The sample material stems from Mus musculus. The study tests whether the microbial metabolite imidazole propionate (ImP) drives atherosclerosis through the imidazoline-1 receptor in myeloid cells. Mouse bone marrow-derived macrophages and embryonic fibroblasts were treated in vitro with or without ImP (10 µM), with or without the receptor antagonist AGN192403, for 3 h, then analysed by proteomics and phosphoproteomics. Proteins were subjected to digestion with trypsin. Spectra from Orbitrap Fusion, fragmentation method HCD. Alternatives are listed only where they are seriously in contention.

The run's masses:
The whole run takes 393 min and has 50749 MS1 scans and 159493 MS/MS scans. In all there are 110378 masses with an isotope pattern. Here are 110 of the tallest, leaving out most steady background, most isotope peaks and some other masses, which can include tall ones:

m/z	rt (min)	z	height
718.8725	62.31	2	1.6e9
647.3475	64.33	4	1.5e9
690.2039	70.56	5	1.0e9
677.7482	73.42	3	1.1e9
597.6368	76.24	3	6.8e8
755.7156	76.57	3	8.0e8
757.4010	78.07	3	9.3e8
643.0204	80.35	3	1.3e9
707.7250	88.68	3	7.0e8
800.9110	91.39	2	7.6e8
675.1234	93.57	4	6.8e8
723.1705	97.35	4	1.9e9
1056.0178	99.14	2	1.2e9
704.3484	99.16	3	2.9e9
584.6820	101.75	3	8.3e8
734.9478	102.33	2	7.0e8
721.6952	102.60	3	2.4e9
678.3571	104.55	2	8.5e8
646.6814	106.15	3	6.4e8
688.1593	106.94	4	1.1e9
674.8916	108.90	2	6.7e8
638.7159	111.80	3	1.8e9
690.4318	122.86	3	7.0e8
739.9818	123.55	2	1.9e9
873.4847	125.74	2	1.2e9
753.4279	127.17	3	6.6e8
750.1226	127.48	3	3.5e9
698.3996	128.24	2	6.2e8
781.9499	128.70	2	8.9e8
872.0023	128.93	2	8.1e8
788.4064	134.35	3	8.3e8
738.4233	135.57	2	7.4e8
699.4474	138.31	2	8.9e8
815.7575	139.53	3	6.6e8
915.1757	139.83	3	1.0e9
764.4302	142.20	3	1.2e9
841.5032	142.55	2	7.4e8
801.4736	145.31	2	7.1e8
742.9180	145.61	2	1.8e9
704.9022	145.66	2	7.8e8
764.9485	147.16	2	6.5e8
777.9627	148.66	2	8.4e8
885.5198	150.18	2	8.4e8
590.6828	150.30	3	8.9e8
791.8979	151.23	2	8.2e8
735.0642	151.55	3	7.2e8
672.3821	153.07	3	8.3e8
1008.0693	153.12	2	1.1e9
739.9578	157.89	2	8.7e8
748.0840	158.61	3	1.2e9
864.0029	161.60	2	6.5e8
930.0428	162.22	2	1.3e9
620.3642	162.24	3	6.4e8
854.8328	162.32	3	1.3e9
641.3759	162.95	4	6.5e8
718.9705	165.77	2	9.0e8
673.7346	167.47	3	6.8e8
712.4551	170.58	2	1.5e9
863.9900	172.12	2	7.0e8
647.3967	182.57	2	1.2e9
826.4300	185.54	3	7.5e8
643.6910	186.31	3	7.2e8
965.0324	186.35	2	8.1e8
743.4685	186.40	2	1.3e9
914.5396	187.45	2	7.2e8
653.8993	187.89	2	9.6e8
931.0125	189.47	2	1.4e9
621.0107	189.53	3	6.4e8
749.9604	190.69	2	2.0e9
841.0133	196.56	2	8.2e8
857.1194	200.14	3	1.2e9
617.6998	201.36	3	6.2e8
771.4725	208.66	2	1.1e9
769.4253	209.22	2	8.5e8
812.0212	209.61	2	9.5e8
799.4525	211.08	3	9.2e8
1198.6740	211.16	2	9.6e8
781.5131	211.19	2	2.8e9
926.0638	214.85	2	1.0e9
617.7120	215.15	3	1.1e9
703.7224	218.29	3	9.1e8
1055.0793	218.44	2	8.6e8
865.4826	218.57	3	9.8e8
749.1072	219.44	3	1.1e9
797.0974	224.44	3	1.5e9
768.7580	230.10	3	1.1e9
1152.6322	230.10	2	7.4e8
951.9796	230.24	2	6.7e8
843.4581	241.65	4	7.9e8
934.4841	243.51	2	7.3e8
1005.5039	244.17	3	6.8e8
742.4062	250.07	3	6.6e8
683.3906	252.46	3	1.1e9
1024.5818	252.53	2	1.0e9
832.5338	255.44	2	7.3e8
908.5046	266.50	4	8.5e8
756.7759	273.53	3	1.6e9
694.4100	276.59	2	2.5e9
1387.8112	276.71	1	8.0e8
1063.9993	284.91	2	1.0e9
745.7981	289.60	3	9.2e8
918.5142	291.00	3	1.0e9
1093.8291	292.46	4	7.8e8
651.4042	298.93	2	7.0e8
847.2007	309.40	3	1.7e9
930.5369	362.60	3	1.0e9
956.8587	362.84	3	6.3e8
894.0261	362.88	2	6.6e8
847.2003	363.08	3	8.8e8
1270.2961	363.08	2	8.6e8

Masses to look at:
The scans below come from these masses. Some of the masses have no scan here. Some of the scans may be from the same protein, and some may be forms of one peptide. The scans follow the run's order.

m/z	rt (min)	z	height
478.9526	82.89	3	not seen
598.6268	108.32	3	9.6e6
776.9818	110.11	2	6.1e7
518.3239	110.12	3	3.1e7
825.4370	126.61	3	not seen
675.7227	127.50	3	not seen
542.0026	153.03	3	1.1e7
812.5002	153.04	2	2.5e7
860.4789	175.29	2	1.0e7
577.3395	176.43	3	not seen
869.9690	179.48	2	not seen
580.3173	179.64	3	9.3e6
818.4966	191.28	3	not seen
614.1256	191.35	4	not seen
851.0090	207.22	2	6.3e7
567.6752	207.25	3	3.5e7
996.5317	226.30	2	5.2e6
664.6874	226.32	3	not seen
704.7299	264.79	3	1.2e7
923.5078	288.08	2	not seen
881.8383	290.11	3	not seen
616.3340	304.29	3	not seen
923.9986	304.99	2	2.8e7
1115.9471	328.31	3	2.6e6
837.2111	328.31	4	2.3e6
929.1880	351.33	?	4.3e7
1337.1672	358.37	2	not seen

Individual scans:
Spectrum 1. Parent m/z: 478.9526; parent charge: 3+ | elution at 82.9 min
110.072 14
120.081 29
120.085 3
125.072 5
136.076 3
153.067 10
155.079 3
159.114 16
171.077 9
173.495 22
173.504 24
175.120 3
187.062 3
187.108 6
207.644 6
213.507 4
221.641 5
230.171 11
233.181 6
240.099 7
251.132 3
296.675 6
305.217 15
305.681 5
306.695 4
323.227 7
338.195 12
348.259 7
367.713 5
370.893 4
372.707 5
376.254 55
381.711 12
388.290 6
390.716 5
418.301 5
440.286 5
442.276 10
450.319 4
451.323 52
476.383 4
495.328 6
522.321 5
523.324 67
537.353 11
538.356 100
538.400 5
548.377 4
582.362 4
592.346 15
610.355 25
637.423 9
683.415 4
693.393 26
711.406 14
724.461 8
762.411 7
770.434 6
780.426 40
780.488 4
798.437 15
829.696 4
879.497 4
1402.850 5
Best hit: (tmtpro)-AFSTSVSK(tmtpro)
Assignment confidence: very high, 99%
Protein: Phenylalanine--tRNA ligase alpha subunit (Farsa, Q8C0C7)
Peak assignments:
| m/z | ion |
|---|---|
| 538.356 | y2+ |
| 523.324 | b2+ |
| 376.254 | b1+ |
| 451.323 | y1+ |
| 780.426 | b5-H2O+ |
| 120.081 | imm F |
| 693.393 | b4-H2O+ |
| 610.355 | b3+ |
| 159.114 | internal SV-CO |
| 305.217 | intact tag |
| 798.437 | b5+ |
| 592.346 | b3-H2O+ |
| 711.406 | b4+ |
| 637.423 | y3+ |
| 724.461 | y4+ |
| 348.259 | a1+ |
| 495.328 | a2+ |
| 187.108 | internal SV |
| 879.497 | b6-H2O+ |
| 582.362 | a3+ |

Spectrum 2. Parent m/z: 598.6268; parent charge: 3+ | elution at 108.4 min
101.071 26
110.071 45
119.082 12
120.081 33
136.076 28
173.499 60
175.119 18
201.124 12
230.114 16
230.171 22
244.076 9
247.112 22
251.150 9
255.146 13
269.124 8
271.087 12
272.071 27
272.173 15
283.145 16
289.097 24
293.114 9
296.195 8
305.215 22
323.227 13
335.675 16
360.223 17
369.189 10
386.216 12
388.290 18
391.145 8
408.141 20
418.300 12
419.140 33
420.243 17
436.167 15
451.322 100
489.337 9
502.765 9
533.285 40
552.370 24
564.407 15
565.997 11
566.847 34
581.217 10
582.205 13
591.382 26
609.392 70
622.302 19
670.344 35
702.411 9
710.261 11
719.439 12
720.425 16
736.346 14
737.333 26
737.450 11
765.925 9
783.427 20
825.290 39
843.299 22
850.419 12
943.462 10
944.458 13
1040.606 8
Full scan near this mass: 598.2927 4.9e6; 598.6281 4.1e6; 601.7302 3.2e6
Best hit: QC(cam)FYEDITQGTK(tmtpro)
Assignment confidence: very high, 99%
Protein: Transmembrane emp24 domain-containing protein 7 (Tmed7, D3YZZ5)
Peak assignments:
| m/z | ion |
|---|---|
| 451.322 | y1+ |
| 609.392 | y3+ |
| 825.290 | b6-H2O+ |
| 419.140 | b3-NH3+ |
| 120.081 | imm F |
| 136.076 | imm Y |
| 272.071 | b2-NH3+ |
| 101.071 | a1+ |
| 591.382 | y3-H2O+ |
| 552.370 | y2+ |
| 289.097 | b2+ |
| 843.299 | b6+ |
| 305.215 | intact tag |
| 408.141 | internal YED |
| 360.223 | y4-H2O++ |
| 230.114 | internal TQ |
| 720.425 | y4-NH3+ |
| 436.167 | b3+ |
| 582.205 | b4-NH3+ |
| 271.087 | b2-H2O+ |
| 719.439 | y4-H2O+ |
| 710.261 | b5-H2O+ |
| 737.450 | y4+ |
| 581.217 | b4-H2O+ |
| 293.114 | internal YE |
| 296.195 | y3-H2O++ |

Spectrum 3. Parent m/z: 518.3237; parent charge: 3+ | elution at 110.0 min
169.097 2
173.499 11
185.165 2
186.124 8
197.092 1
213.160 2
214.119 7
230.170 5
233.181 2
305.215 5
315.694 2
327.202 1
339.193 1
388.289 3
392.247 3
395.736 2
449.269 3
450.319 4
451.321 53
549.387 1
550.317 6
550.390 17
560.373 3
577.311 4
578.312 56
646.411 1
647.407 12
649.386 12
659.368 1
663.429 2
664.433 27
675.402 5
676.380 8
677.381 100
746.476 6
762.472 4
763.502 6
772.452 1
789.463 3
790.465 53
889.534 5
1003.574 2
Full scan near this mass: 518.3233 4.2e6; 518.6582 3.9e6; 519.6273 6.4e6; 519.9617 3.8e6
Best hit: (tmtpro)-SGEVLVNVK(tmtpro)
Assignment confidence: very high, 99%
Protein: Eukaryotic translation initiation factor 3 subunit I (Eif3i, Q9QZD9)
Peak assignments:
| m/z | ion |
|---|---|
| 677.381 | b4+ |
| 578.312 | b3+ |
| 790.465 | b5+ |
| 451.321 | y1+ |
| 664.433 | y3+ |
| 550.390 | y2+ |
| 649.386 | a4+ |
| 647.407 | y3-NH3+ |
| 186.124 | internal VN-CO |
| 214.119 | internal VN |
| 746.476 | y4-NH3+ |
| 550.317 | a3+ |
| 763.502 | y4+ |
| 305.215 | intact tag |
| 889.534 | b6+ |
| 762.472 | a5+ |
| 392.247 | b1+ |
| 449.269 | b2+ |
| 1003.574 | b7+ |
| 185.165 | internal VL-CO |
| 213.160 | internal VL |
| 659.368 | b4-H2O+ |
| 772.452 | b5-H2O+ |
| 327.202 | internal LVN |

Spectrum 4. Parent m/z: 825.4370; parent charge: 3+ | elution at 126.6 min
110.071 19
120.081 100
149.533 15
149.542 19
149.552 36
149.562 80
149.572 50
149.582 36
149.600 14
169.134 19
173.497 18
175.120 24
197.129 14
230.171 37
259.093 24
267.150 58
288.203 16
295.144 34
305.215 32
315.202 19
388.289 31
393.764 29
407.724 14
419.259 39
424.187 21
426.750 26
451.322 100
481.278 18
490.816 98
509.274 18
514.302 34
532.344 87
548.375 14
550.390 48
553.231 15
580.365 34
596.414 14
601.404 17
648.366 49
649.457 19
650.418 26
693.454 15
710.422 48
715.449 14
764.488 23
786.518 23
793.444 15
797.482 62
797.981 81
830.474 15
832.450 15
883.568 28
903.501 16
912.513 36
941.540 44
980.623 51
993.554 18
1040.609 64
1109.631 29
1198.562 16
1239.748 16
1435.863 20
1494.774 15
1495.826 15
Best hit: FFEEVNDPAK(tmtpro)NDALEK(tmtpro)
Assignment confidence: very high, 99%
Protein: Very long-chain specific acyl-CoA dehydrogenase, mitochondrial (Acadvl, P50544)
Peak assignments:
| m/z | ion |
|---|---|
| 120.081 | imm F |
| 451.322 | y1+ |
| 797.981 | y9++ M+1 |
| 797.482 | y9++ |
| 267.150 | a2+ |
| 580.365 | y2+ |
| 295.144 | b2+ |
| 305.215 | intact tag |
| 764.488 | y4+ |
| 424.187 | b3+ |
| 993.554 | y6+ |
| 601.404 | internal PAK(tmtpro) |
| 903.501 | y11-NH3++ |
| 830.474 | internal PAK(tmtpro)ND |
| 693.454 | y3+ |
| 553.231 | b4+ |
| 715.449 | internal PAK(tmtpro)N |

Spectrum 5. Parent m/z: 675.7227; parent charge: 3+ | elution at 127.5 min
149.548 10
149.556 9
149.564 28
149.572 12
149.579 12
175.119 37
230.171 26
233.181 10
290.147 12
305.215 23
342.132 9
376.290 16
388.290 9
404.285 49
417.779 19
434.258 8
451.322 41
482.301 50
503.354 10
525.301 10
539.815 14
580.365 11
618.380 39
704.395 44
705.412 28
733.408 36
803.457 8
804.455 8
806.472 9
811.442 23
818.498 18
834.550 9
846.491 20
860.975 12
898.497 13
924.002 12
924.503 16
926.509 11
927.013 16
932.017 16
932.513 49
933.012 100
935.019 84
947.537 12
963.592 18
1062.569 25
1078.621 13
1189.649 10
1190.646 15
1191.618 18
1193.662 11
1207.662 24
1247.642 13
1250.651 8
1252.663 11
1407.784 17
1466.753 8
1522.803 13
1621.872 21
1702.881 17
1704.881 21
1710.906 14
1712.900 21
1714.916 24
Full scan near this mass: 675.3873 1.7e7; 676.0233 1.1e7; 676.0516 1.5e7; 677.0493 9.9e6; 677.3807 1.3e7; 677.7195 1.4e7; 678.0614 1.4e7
Best hit: (tmtpro)-VVDSIEDEVQK(tmtpro)R
Assignment confidence: very high, 99%
Protein: Phenylalanine--tRNA ligase alpha subunit (Farsa, Q8C0C7)
Peak assignments:
| m/z | ion |
|---|---|
| 482.301 | y5++ |
| 404.285 | b1+ |
| 704.395 | y9++ |
| 618.380 | b3+ |
| 175.119 | y1+ |
| 705.412 | b4+ |
| 1062.569 | b7+ |
| 1207.662 | y7+ |
| 811.442 | y11++ |
| 305.215 | intact tag |
| 1621.872 | y11+ |
| 417.779 | y4++ |
| 963.592 | y5+ |
| 818.498 | b5+ |
| 1191.618 | b8+ |
| 1407.784 | y9+ |
| 376.290 | a1+ |
| 1190.646 | y7-NH3+ |
| 539.815 | y6++ |
| 1078.621 | y6+ |
| 1522.803 | y10+ |
| 947.537 | b6+ |
| 503.354 | b2+ |
| 1189.649 | y7-H2O+ |
| 834.550 | y4+ |

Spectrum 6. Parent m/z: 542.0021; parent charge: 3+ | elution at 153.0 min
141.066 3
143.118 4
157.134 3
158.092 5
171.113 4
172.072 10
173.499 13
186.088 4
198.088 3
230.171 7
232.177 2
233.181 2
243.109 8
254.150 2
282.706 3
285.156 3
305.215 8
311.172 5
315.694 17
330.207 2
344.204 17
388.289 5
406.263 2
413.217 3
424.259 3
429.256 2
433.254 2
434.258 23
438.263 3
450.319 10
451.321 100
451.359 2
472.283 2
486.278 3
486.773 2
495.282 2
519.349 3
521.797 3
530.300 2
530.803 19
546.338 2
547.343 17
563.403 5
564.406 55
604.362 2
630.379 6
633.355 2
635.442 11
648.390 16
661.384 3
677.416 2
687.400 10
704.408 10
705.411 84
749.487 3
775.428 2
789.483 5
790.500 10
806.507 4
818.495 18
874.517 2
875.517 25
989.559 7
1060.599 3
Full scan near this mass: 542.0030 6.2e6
Best hit: (tmtpro)-ELTGLGNALK(tmtpro)
Assignment confidence: very high, 99%
Protein: Very long-chain specific acyl-CoA dehydrogenase, mitochondrial (Acadvl, P50544)
Peak assignments:
| m/z | ion |
|---|---|
| 451.321 | y1+ |
| 705.411 | b4+ |
| 564.406 | y2+ |
| 875.517 | b6+ |
| 434.258 | b1+ |
| 818.495 | b5+ |
| 547.343 | b2+ |
| 648.390 | b3+ |
| 635.442 | y3+ |
| 790.500 | a5+ |
| 687.400 | b4-H2O+ |
| 172.072 | internal GN |
| 243.109 | internal GNA |
| 305.215 | intact tag |
| 989.559 | b7+ |
| 630.379 | b3-H2O+ |
| 789.483 | y5-NH3+ |
| 158.092 | internal NA-CO |
| 143.118 | internal GL-CO |
| 186.088 | internal NA |
| 806.507 | y5+ |
| 171.113 | internal GL |
| 1060.599 | b8+ |
| 519.349 | a2+ |
| 749.487 | y4+ |
| 285.156 | internal LGN |
| 282.706 | y2++ |
| 406.263 | a1+ |
| 677.416 | a4+ |

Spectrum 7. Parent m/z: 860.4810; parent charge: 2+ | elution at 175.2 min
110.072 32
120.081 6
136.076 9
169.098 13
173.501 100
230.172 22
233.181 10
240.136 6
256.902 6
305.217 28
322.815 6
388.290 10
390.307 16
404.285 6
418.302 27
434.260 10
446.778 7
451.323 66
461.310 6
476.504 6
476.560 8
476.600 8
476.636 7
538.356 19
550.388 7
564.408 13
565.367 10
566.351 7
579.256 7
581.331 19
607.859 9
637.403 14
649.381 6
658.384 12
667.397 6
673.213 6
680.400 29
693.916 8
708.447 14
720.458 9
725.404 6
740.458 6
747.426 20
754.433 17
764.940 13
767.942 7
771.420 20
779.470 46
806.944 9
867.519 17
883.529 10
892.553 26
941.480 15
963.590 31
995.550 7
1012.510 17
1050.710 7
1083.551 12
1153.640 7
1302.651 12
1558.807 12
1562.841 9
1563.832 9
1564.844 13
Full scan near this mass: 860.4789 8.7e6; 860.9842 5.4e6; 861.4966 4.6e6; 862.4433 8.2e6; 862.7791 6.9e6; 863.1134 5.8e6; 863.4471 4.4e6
Best hit: (tmtpro)-IFC(cam)SEAAWK(tmtpro)
Assignment confidence: high, 90%
Protein: Very long-chain specific acyl-CoA dehydrogenase, mitochondrial (Acadvl, P50544)
Peak assignments:
| m/z | ion |
|---|---|
| 451.323 | y1+ |
| 779.470 | y4+ |
| 305.217 | intact tag |
| 418.302 | b1+ |
| 1012.510 | b6+ |
| 390.307 | a1+ |
| 941.480 | b5+ |
| 708.447 | y3+ |
| 637.403 | y2+ |
| 1083.551 | b7+ |
| 1302.651 | y8+ |
| 565.367 | b2+ |
| 995.550 | y6+ |
| 725.404 | b3+ |
| 120.081 | imm F |

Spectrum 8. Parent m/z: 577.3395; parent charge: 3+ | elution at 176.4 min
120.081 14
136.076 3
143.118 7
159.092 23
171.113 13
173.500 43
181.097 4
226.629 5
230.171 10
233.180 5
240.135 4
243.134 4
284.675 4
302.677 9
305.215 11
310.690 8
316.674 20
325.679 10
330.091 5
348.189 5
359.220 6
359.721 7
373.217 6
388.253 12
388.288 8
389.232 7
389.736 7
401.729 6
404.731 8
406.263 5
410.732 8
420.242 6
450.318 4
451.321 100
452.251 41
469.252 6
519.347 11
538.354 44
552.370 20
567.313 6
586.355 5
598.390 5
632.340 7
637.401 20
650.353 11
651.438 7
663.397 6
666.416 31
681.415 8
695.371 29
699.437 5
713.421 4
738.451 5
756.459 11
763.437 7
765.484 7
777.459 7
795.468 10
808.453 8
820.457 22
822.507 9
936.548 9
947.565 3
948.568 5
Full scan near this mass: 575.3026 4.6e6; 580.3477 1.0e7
Best hit: (tmtpro)-DFQIEAAISK(tmtpro)
Assignment confidence: very high, 99%
Protein: Very long-chain specific acyl-CoA dehydrogenase, mitochondrial (Acadvl, P50544)
Peak assignments:
| m/z | ion |
|---|---|
| 451.321 | y1+ |
| 538.354 | y2+ |
| 695.371 | b3+ |
| 120.081 | imm F |
| 388.253 | y5-H2O++ |
| 305.215 | intact tag |
| 808.453 | b4+ |
| 651.438 | y3+ |
| 567.313 | b2+ |
| 420.242 | b1+ |
Probable second peptide in the scan: (tmtpro)-M(ox)PTLGLGTWK(tmtpro), charge 3, m/z 576.67; its peaks: y2+ 637.401, b3+ 650.353, y3+ 738.451, b4+ 763.437, y4+ 795.468, b5+ 820.457

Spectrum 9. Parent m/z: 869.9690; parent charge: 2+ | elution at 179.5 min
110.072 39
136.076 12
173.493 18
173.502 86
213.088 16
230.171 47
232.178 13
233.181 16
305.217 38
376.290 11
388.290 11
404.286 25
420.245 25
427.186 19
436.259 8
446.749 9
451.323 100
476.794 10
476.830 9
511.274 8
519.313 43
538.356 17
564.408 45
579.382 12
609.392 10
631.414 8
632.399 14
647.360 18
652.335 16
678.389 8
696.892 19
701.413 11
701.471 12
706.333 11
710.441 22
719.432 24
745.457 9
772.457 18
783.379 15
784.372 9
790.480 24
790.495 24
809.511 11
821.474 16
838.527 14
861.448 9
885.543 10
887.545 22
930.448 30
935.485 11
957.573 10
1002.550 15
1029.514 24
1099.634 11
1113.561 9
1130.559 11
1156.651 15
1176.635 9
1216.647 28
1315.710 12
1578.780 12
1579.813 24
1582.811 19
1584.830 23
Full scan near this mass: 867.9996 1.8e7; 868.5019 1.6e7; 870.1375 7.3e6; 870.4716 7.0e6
Best hit: (tmtpro)-DMTMFVTASK(tmtpro)
Assignment confidence: very high, 99%
Protein: Eukaryotic translation initiation factor 3 subunit I (Eif3i, Q9QZD9)
Peak assignments:
| m/z | ion |
|---|---|
| 451.323 | y1+ |
| 305.217 | intact tag |
| 930.448 | b5+ |
| 420.245 | b1+ |
| 1029.514 | b6+ |
| 710.441 | y4+ |
| 538.356 | y2+ |
| 652.335 | b3+ |
| 783.379 | b4+ |
| 1130.559 | b7+ |
| 809.511 | y5+ |
| 609.392 | y3+ |
Probable second peptide in the scan: (tmtpro)-VDISAPDVDVHGPDWHLK(tmtpro), charge 3, m/z 870.14; its peaks: b2+ 519.313, y2+ 564.408, b3+ 632.399, y3+ 701.471, b4+ 719.432, y4+ 887.545, b7+ 1002.550, y6+ 1099.634, y7+ 1156.651, b9+ 1216.647, b10+ 1315.710

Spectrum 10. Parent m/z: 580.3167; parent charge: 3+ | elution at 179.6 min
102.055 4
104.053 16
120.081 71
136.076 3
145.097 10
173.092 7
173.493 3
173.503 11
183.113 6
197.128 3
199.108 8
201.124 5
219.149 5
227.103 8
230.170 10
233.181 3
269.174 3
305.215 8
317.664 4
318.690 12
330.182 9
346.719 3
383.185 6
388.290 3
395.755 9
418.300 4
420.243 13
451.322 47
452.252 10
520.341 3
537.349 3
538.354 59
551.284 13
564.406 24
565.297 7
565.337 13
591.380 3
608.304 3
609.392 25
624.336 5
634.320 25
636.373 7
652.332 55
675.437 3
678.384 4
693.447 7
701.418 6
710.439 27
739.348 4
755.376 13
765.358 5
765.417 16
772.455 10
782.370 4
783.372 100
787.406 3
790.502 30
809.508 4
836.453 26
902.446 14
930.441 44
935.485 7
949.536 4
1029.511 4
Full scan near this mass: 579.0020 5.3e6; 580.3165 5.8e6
Same neutral mass as scan 9, at another charge and at about the same time. Shared peaks include scan 9's b4+, b5+, b6+, y1+, y2+, y3+, y4+ and y5+.
Best hit: (tmtpro)-DMTMFVTASK(tmtpro)
Assignment confidence: very high, 99%
Protein: Eukaryotic translation initiation factor 3 subunit I (Eif3i, Q9QZD9)
Peak assignments:
| m/z | ion |
|---|---|
| 783.372 | b4+ |
| 120.081 | imm F |
| 538.354 | y2+ |
| 652.332 | b3+ |
| 451.322 | y1+ |
| 930.441 | b5+ |
| 710.439 | y4+ |
| 634.320 | b3-H2O+ |
| 609.392 | y3+ |
| 104.053 | imm M |
| 902.446 | a5+ |
| 755.376 | a4+ |
| 420.243 | b1+ |
| 551.284 | b2+ |
| 145.097 | internal TA-CO |
| 305.215 | intact tag |
| 173.092 | internal TA |
| 183.113 | internal VT-H2O |
| 765.358 | b4-H2O+ |
| 624.336 | a3+ |
| 201.124 | internal VT |
| 809.508 | y5+ |
| 1029.511 | b6+ |
| 520.341 | y2-H2O+ |
| 346.719 | y4-H2O++ |
| 591.380 | y3-H2O+ |
Probable second peptide in the scan: (tmtpro)-M(ox)IAEAIPELK(tmtpro), charge 3, m/z 580.35; its peaks: y2+ 564.406, b2+ 565.337, b3+ 636.373, y3+ 693.447, b4+ 765.417, y4+ 790.502, b5+ 836.453, b6+ 949.536

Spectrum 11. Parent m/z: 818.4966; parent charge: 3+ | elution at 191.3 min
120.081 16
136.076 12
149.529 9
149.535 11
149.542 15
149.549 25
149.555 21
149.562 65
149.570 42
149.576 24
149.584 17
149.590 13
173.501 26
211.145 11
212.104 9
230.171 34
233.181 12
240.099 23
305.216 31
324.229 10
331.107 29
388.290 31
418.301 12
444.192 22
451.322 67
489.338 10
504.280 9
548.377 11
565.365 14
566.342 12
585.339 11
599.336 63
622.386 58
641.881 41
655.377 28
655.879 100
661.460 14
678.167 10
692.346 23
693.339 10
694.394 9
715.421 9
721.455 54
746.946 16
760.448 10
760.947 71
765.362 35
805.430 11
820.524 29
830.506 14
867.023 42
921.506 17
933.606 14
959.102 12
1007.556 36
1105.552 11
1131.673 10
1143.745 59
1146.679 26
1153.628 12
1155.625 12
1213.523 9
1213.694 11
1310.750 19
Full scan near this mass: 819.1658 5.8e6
Best hit: (tmtpro)-SEEDK(tmtpro)IPLLVVGNK(tmtpro)
Assignment confidence: very high, 99%
Protein: Ras-related protein Ral-B (Ralb, Q9JIW9)
Peak assignments:
| m/z | ion |
|---|---|
| 655.879 | b6++ |
| 760.947 | b8++ |
| 451.322 | y1+ |
| 599.336 | b5++ |
| 1143.745 | y8+ |
| 622.386 | y3+ |
| 721.455 | y4+ |
| 867.023 | b10++ |
| 765.362 | b4+ |
| 305.216 | intact tag |
| 820.524 | y5+ |
| 1310.750 | b6+ |
| 933.606 | y6+ |
| 565.365 | y2+ |
| 211.145 | internal IP |
| 324.229 | internal IPL |

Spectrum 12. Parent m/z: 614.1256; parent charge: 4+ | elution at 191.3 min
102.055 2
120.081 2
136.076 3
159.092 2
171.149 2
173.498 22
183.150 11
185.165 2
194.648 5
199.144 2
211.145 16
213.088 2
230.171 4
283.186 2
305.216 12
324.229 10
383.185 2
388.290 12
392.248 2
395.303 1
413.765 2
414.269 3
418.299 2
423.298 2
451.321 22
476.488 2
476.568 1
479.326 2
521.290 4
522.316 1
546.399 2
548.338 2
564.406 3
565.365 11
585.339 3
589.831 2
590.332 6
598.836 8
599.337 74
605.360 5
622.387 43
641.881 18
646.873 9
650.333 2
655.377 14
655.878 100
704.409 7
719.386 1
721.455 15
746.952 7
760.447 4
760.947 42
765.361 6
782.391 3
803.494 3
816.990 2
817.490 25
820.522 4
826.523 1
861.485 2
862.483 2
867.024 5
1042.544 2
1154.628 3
Same neutral mass as scan 11, in a different charge state and at about the same time. The peaks in common include that scan's b6++, b8++, b10++, y1+, y2+, y3+, y4+ and y5+.
Best hit: (tmtpro)-SEEDK(tmtpro)IPLLVVGNK(tmtpro)
Assignment confidence: very high, 99%
Protein: Ras-related protein Ral-B (Ralb, Q9JIW9)
Peak assignments:
| m/z | ion |
|---|---|
| 655.878 | b6++ |
| 599.337 | b5++ |
| 622.387 | y3+ |
| 760.947 | b8++ |
| 817.490 | b9++ |
| 451.321 | y1+ |
| 211.145 | internal IP |
| 721.455 | y4+ |
| 305.216 | intact tag |
| 565.365 | y2+ |
| 183.150 | internal IP-CO |
| 324.229 | internal IPL |
| 646.873 | b6-H2O++ |
| 704.409 | b7++ |
| 765.361 | b4+ |
| 590.332 | b5-H2O++ |
| 605.360 | y3-NH3+ |
| 867.024 | b10++ |
| 521.290 | b2+ |
| 820.522 | y5+ |
| 803.494 | y5-NH3+ |
| 171.149 | internal VV-CO |
| 548.338 | y2-NH3+ |
| 423.298 | internal PLLV |
| 199.144 | internal VV |
| 392.248 | b1+ |
| 650.333 | b3+ |
| 546.399 | internal K(tmtpro)I |
| 102.055 | imm E |
| 283.186 | y2++ |

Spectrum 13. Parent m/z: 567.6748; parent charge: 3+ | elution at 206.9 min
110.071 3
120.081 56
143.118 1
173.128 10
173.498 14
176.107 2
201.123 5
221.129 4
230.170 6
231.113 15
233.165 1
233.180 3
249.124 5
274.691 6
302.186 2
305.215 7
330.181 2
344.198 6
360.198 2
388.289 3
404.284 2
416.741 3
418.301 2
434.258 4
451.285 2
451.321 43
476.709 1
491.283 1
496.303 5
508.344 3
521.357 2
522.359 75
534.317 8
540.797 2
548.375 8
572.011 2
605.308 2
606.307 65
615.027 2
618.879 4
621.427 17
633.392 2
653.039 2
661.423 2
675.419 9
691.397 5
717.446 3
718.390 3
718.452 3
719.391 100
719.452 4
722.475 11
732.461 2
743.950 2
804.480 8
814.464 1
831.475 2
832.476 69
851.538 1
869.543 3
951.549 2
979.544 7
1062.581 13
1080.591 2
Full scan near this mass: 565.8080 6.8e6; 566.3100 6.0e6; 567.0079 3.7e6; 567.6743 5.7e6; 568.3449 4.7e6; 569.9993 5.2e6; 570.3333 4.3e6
Best hit: (tmtpro)-EGDLLFTVAK(tmtpro)
Assignment confidence: very high, 99%
Protein: Eukaryotic translation initiation factor 3 subunit I (Eif3i, Q9QZD9)
Peak assignments:
| m/z | ion |
|---|---|
| 719.391 | b4+ |
| 522.359 | y2+ |
| 832.476 | b5+ |
| 606.307 | b3+ |
| 120.081 | imm F |
| 451.321 | y1+ |
| 621.427 | y3+ |
| 231.113 | internal FT-H2O |
| 1062.581 | b7-H2O+ |
| 722.475 | y4+ |
| 173.128 | internal TV-CO |
| 804.480 | a5+ |
| 979.544 | b6+ |
| 305.215 | intact tag |
| 691.397 | a4+ |
| 249.124 | internal FT |
| 201.123 | internal TV |
| 434.258 | b1+ |
| 221.129 | internal FT-CO |
| 869.543 | y5+ |
| 1080.591 | b7+ |
| 951.549 | a6+ |
| 491.283 | b2+ |
| 851.538 | y5-H2O+ |
| 814.464 | b5-H2O+ |

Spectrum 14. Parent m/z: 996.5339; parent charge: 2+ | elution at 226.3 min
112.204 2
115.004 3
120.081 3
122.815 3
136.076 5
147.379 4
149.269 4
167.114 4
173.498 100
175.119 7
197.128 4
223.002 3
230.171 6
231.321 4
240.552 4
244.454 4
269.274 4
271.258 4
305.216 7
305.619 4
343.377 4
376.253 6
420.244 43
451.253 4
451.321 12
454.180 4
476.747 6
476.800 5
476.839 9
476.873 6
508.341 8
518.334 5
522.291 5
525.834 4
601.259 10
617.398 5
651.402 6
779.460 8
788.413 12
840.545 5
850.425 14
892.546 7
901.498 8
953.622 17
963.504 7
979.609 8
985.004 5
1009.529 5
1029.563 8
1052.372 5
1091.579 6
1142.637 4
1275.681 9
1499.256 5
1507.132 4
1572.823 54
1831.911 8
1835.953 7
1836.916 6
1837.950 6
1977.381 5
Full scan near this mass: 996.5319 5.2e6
Best hit: (tmtpro)-DPAEALQLPMGYVQR
Assignment confidence: very high, 99%
Protein: Phenylalanine--tRNA ligase alpha subunit (Farsa, Q8C0C7)
Peak assignments:
| m/z | ion |
|---|---|
| 1572.823 | y14+ |
| 420.244 | b1+ |
| 850.425 | y7+ |
| 788.413 | b5+ |
| 1275.681 | y11+ |
| 1029.563 | b7+ |
| 901.498 | b6+ |
| 305.216 | intact tag |
| 963.504 | y8+ |
| 175.119 | y1+ |
| 1091.579 | y9+ |
| 136.076 | imm Y |
| 1142.637 | b8+ |

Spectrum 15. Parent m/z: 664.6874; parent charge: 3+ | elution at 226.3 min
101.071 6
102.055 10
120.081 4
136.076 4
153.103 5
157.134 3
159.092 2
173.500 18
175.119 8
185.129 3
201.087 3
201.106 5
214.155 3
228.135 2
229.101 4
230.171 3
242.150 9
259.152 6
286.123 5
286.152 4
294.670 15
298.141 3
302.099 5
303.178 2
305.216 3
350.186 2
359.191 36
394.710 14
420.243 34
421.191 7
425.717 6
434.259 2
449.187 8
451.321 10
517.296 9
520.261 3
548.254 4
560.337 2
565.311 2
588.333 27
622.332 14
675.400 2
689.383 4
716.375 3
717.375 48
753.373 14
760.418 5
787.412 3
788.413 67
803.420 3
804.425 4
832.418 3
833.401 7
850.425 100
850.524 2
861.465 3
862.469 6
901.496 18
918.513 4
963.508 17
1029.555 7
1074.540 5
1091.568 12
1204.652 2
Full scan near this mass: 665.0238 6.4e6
The same neutral mass as scan 14, in a different charge state and at about the same time. The peaks in common include scan 14's b1+, b5+, b6+, b7+, y1+, y7+, y8+ and y9+.
Best hit: (tmtpro)-DPAEALQLPMGYVQR
Assignment confidence: very high, 99%
Protein: Phenylalanine--tRNA ligase alpha subunit (Farsa, Q8C0C7)
Peak assignments:
| m/z | ion |
|---|---|
| 850.425 | y7+ |
| 788.413 | b5+ |
| 717.375 | b4+ |
| 420.243 | b1+ |
| 588.333 | b3+ |
| 901.496 | b6+ |
| 963.508 | y8+ |
| 753.373 | y6+ |
| 622.332 | y5+ |
| 1091.568 | y9+ |
| 102.055 | imm E |
| 517.296 | b2+ |
| 242.150 | internal LQ |
| 175.119 | y1+ |
| 449.187 | internal PMGY |
| 833.401 | y7-NH3+ |
| 1029.555 | b7+ |
| 101.071 | imm Q |
| 425.717 | y7++ |
| 201.106 | internal PM-CO |
| 760.418 | a5+ |
| 286.123 | internal PMG |
| 1074.540 | y9-NH3+ |
| 229.101 | internal PM |
| 548.254 | internal PMGYV |
| 689.383 | a4+ |
| 286.152 | y2-NH3+ |
| 136.076 | imm Y |
| 214.155 | internal LQ-CO |
| 185.129 | internal AL |
| 305.216 | intact tag |
| 157.134 | internal AL-CO |
| 298.141 | internal PAE |
| 201.087 | internal AE |
| 560.337 | a3+ |
| 565.311 | y4+ |
| 1204.652 | y10+ |
| 303.178 | y2+ |
| 228.135 | internal VQ |

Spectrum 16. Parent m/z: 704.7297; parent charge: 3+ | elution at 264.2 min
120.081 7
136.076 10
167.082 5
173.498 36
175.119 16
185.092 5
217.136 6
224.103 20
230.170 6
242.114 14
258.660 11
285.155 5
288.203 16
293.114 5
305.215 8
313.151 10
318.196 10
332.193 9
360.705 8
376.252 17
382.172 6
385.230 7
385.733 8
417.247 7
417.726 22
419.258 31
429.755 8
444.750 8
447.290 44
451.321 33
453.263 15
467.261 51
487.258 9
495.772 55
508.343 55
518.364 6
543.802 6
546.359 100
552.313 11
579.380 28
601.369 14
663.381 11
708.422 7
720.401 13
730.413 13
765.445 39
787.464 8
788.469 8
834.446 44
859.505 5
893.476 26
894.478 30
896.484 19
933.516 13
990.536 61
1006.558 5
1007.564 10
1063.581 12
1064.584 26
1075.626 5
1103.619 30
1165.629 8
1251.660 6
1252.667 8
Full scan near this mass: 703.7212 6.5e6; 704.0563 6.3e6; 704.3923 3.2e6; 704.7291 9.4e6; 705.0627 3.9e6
Best hit: (tmtpro)-NPFGNVGLLMGEAGK(tmtpro)
Assignment confidence: very high, 99%
Protein: Very long-chain specific acyl-CoA dehydrogenase, mitochondrial (Acadvl, P50544)
Peak assignments:
| m/z | ion |
|---|---|
| 990.536 | b7+ |
| 508.343 | y2+ |
| 834.446 | b5+ |
| 765.445 | y5+ |
| 451.321 | y1+ |
| 419.258 | b1+ |
| 1103.619 | b8+ |
| 579.380 | y3+ |
| 896.484 | y6+ |
| 720.401 | b4+ |
| 933.516 | b6+ |
| 663.381 | b3+ |
| 305.215 | intact tag |
| 708.422 | y4+ |
| 120.081 | imm F |
| 1075.626 | a8+ |
Probable second peptide in the scan: (tmtpro)-AAVPSGASTGIYEALELR, charge 3, m/z 703.72; its peaks: y1+ 175.119, y2+ 288.203, y3+ 417.247, b2+ 447.290, b3+ 546.359, y5+ 601.369, y6+ 730.413, b6+ 787.464, y7+ 893.476, y8+ 1006.558, y9+ 1063.581, y11+ 1251.660

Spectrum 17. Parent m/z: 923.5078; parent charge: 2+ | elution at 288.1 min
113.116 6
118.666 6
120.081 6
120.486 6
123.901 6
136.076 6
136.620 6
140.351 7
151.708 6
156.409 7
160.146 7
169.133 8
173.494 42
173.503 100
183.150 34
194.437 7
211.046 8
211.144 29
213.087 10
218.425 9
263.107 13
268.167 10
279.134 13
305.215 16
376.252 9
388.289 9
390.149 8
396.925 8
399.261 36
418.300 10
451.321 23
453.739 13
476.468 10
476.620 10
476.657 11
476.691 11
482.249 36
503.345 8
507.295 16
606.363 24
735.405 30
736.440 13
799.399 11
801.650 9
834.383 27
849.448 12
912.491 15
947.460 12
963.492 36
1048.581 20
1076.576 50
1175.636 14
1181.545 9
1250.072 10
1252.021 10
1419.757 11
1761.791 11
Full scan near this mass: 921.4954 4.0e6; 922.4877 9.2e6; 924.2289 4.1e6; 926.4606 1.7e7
Best hit: (tmtpro)-AMVENGGLVTGNPLGI
Assignment confidence: very high, 99%
Protein: Very long-chain specific acyl-CoA dehydrogenase, mitochondrial (Acadvl, P50544)
Peak assignments:
| m/z | ion |
|---|---|
| 1076.576 | b8+ |
| 963.492 | b7+ |
| 399.261 | y4+ |
| 735.405 | b4+ |
| 606.363 | b3+ |
| 1048.581 | a8+ |
| 507.295 | b2+ |
| 305.215 | intact tag |
| 1175.636 | b9+ |
| 849.448 | b5+ |
| 268.167 | internal PLG |
| 376.252 | b1+ |

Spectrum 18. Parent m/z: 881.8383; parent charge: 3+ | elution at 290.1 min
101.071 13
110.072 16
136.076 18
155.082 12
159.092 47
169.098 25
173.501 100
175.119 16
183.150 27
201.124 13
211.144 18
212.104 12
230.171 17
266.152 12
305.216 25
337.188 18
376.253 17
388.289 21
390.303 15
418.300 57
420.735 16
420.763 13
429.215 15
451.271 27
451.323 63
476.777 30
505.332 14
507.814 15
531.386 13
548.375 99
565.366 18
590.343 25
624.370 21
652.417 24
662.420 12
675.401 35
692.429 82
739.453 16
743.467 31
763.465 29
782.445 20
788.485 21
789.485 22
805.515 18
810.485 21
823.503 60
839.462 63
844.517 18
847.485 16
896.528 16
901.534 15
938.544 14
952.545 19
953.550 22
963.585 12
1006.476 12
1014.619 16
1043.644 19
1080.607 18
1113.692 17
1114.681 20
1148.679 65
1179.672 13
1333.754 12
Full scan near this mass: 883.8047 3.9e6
Best hit: (tmtpro)-SIPLEGLVQSELMHLPSGK(tmtpro)
Assignment confidence: high, 90%
Protein: Phenylalanine--tRNA ligase alpha subunit (Farsa, Q8C0C7)
Peak assignments:
| m/z | ion |
|---|---|
| 692.429 | y4+ |
| 451.323 | y1+ |
| 675.401 | y4-NH3+ |
| 305.216 | intact tag |
| 788.485 | y5-NH3+ |
| 844.517 | b5+ |
| 805.515 | y5+ |
| 1113.692 | b8+ |
| 1014.619 | b7+ |
| 110.072 | imm H |
| 901.534 | b6+ |
| 505.332 | b2+ |
| 101.071 | imm Q |

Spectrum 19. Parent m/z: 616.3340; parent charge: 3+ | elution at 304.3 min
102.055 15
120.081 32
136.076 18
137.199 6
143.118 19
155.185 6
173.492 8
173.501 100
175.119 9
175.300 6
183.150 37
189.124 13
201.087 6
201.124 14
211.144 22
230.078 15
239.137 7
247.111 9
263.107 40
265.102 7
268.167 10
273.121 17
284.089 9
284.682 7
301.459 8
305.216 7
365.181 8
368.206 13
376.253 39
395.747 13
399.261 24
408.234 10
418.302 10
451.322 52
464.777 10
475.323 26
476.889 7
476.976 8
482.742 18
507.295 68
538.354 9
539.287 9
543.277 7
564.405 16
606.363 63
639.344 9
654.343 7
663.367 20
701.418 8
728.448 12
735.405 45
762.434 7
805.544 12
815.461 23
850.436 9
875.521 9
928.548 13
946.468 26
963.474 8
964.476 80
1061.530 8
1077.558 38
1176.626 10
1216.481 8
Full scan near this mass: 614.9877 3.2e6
Compared with scan 17, the neutral mass is about 0.98 Da heavier. The peaks in common include that scan's b1+, b2+, b3+, b4+ and y4+. Shifted by that mass: scan 17's b5+ to 850.436, b7+ to 964.476, b8+ to 1077.558, b9+ to 1176.626.
Best hit: (tmtpro)-AMVEN(deam)GGLVTGNPLGI
Assignment confidence: very high, 99%
Protein: Very long-chain specific acyl-CoA dehydrogenase, mitochondrial (Acadvl, P50544)
Peak assignments:
| m/z | ion |
|---|---|
| 964.476 | b7+ |
| 507.295 | b2+ |
| 606.363 | b3+ |
| 735.405 | b4+ |
| 376.253 | b1+ |
| 1077.558 | b8+ |
| 946.468 | b7-H2O+ |
| 399.261 | y4+ |
| 273.121 | internal TGN |
| 230.078 | internal N(deam)GG |
| 102.055 | imm E |
| 189.124 | y2+ |
| 268.167 | internal PLG |
| 1176.626 | b9+ |
| 850.436 | b5+ |
| 305.216 | intact tag |
| 654.343 | y7-NH3+ |

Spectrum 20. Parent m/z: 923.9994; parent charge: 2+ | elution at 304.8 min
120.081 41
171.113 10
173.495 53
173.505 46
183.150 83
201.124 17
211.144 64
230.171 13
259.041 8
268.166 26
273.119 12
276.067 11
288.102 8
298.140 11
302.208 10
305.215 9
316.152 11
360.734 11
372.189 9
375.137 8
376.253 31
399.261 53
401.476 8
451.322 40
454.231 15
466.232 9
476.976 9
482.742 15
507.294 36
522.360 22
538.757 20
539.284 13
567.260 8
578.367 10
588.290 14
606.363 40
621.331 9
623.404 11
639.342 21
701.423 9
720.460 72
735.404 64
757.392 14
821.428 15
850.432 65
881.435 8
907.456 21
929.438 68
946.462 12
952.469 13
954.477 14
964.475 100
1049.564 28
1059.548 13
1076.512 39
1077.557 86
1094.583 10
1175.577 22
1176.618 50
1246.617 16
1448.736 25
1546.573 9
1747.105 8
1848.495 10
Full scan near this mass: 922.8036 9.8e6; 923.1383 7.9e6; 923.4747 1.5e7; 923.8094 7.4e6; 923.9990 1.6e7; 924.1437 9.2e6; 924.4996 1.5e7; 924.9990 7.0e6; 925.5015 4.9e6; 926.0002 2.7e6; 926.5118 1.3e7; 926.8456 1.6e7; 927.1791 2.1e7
The same neutral mass as scan 19, in a different charge state and at about the same time. Shared peaks include that scan's b2+, b3+, b4+, b5+, b7+, b8+, b9+ and y4+.
Best hit: (tmtpro)-AMVEN(deam)GGLVTGNPLGI
Assignment confidence: very high, 99%
Protein: Very long-chain specific acyl-CoA dehydrogenase, mitochondrial (Acadvl, P50544)
Peak assignments:
| m/z | ion |
|---|---|
| 964.475 | b7+ |
| 1077.557 | b8+ |
| 850.432 | b5+ |
| 735.404 | b4+ |
| 399.261 | y4+ |
| 1176.618 | b9+ |
| 606.363 | b3+ |
| 507.294 | b2+ |
| 376.253 | b1+ |
| 1049.564 | a8+ |
| 268.166 | internal PLG |
| 1448.736 | b12+ |
| 907.456 | b6+ |
| 1059.548 | b8-H2O+ |
| 946.462 | b7-H2O+ |
| 273.119 | internal TGN |
| 171.113 | y2-H2O+ |
| 578.367 | a3+ |
| 302.208 | y3+ |
| 1094.583 | y12-H2O+ |
| 305.215 | intact tag |
| 372.189 | internal VTGN |

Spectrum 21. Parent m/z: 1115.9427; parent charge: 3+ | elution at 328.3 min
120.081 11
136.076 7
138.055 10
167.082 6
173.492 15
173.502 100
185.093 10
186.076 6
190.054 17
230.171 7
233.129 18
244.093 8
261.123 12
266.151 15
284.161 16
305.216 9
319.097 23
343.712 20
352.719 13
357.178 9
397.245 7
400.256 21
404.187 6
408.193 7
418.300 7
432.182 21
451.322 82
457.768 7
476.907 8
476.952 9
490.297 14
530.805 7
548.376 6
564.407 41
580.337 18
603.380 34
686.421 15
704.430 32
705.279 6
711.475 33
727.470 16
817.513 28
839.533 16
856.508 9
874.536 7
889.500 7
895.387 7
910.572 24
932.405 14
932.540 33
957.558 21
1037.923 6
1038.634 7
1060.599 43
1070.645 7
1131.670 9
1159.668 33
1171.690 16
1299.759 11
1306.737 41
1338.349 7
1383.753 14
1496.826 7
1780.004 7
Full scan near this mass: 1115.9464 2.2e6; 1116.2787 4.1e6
Best hit: (tmtpro)-GQLTIDQVFPYPSVLSEEQAQFLK(tmtpro)
Assignment confidence: very high, 99%
Protein: Very long-chain specific acyl-CoA dehydrogenase, mitochondrial (Acadvl, P50544)
Peak assignments:
| m/z | ion |
|---|---|
| 451.322 | y1+ |
| 1060.599 | b7+ |
| 1306.737 | b9+ |
| 564.407 | y2+ |
| 603.380 | b3+ |
| 711.475 | y3+ |
| 932.540 | b6+ |
| 1159.668 | b8+ |
| 704.430 | b4+ |
| 817.513 | b5+ |
| 910.572 | y5+ |
| 233.129 | internal PY-CO |
| 284.161 | internal PSV |
| 839.533 | y4+ |
| 266.151 | internal PSV-H2O |
| 686.421 | b4-H2O+ |
| 490.297 | b2+ |
| 1383.753 | y9+ |
| 261.123 | internal PY |
| 120.081 | imm F |
| 185.093 | internal PS |
| 305.216 | intact tag |
| 357.178 | internal IDQ |
| 1131.670 | a8+ |
| 244.093 | internal DQ |
| 1496.826 | y10+ |
| 136.076 | imm Y |
| 408.193 | internal FPY |
| 397.245 | internal PSVL |
| 1038.634 | y6+ |
| 167.082 | internal PS-H2O |

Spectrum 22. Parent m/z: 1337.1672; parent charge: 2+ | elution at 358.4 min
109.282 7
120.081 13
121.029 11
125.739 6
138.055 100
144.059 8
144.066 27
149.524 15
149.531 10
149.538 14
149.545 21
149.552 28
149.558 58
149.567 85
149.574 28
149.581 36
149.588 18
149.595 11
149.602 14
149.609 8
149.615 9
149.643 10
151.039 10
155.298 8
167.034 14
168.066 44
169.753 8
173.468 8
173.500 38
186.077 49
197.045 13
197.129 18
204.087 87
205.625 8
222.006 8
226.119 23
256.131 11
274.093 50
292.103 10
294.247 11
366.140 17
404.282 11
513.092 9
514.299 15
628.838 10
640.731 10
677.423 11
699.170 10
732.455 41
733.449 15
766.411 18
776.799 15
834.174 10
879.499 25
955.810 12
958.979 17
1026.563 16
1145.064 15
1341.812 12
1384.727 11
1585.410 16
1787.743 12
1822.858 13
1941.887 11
Best hit: unidentified

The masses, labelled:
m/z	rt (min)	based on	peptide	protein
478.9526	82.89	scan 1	(tmtpro)-AFSTSVSK(tmtpro)	Farsa
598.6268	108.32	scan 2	QC(cam)FYEDITQGTK(tmtpro)	Tmed7
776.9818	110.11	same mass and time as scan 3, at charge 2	(tmtpro)-SGEVLVNVK(tmtpro)	Eif3i
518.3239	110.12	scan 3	(tmtpro)-SGEVLVNVK(tmtpro)	Eif3i
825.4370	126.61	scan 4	FFEEVNDPAK(tmtpro)NDALEK(tmtpro)	Acadvl
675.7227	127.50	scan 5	(tmtpro)-VVDSIEDEVQK(tmtpro)R	Farsa
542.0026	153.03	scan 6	(tmtpro)-ELTGLGNALK(tmtpro)	Acadvl
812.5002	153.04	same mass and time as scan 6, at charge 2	(tmtpro)-ELTGLGNALK(tmtpro)	Acadvl
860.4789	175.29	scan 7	(tmtpro)-IFC(cam)SEAAWK(tmtpro)	Acadvl
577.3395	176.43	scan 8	(tmtpro)-DFQIEAAISK(tmtpro)	Acadvl
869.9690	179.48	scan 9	(tmtpro)-DMTMFVTASK(tmtpro)	Eif3i
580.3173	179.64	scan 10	(tmtpro)-DMTMFVTASK(tmtpro)	Eif3i
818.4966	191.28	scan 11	(tmtpro)-SEEDK(tmtpro)IPLLVVGNK(tmtpro)	Ralb
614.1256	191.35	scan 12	(tmtpro)-SEEDK(tmtpro)IPLLVVGNK(tmtpro)	Ralb
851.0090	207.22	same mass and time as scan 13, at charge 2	(tmtpro)-EGDLLFTVAK(tmtpro)	Eif3i
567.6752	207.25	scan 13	(tmtpro)-EGDLLFTVAK(tmtpro)	Eif3i
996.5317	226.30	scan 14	(tmtpro)-DPAEALQLPMGYVQR	Farsa
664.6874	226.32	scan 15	(tmtpro)-DPAEALQLPMGYVQR	Farsa
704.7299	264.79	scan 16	(tmtpro)-NPFGNVGLLMGEAGK(tmtpro)	Acadvl
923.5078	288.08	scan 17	(tmtpro)-AMVENGGLVTGNPLGI	Acadvl
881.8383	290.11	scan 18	(tmtpro)-SIPLEGLVQSELMHLPSGK(tmtpro)	Farsa
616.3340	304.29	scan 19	(tmtpro)-AMVEN(deam)GGLVTGNPLGI	Acadvl
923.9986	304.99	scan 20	(tmtpro)-AMVEN(deam)GGLVTGNPLGI	Acadvl
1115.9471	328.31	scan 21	(tmtpro)-GQLTIDQVFPYPSVLSEEQAQFLK(tmtpro)	Acadvl
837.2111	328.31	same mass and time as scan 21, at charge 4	(tmtpro)-GQLTIDQVFPYPSVLSEEQAQFLK(tmtpro)	Acadvl
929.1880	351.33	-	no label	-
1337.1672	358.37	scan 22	no label	-

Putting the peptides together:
- Scans 1, 5, 14, 15 and 18: 4 peptides of Phenylalanine--tRNA ligase alpha subunit (Farsa, Q8C0C7). These scans cover residues 83-101, 128-139, 180-187 and 281-295 of its 508 residues.
- Scans 3, 9, 10 and 13: 3 peptides of Eukaryotic translation initiation factor 3 subunit I (Eif3i, Q9QZD9). These scans cover residues 21-30, 177-185 and 199-208 of its 325 residues.
- Scans 4, 6, 7, 8, 16, 17, 19, 20 and 21: 7 peptides of Very long-chain specific acyl-CoA dehydrogenase, mitochondrial (Acadvl, P50544). These scans cover residues 81-104, 113-128, 411-429, 484-508 and 641-656 of its 656 residues.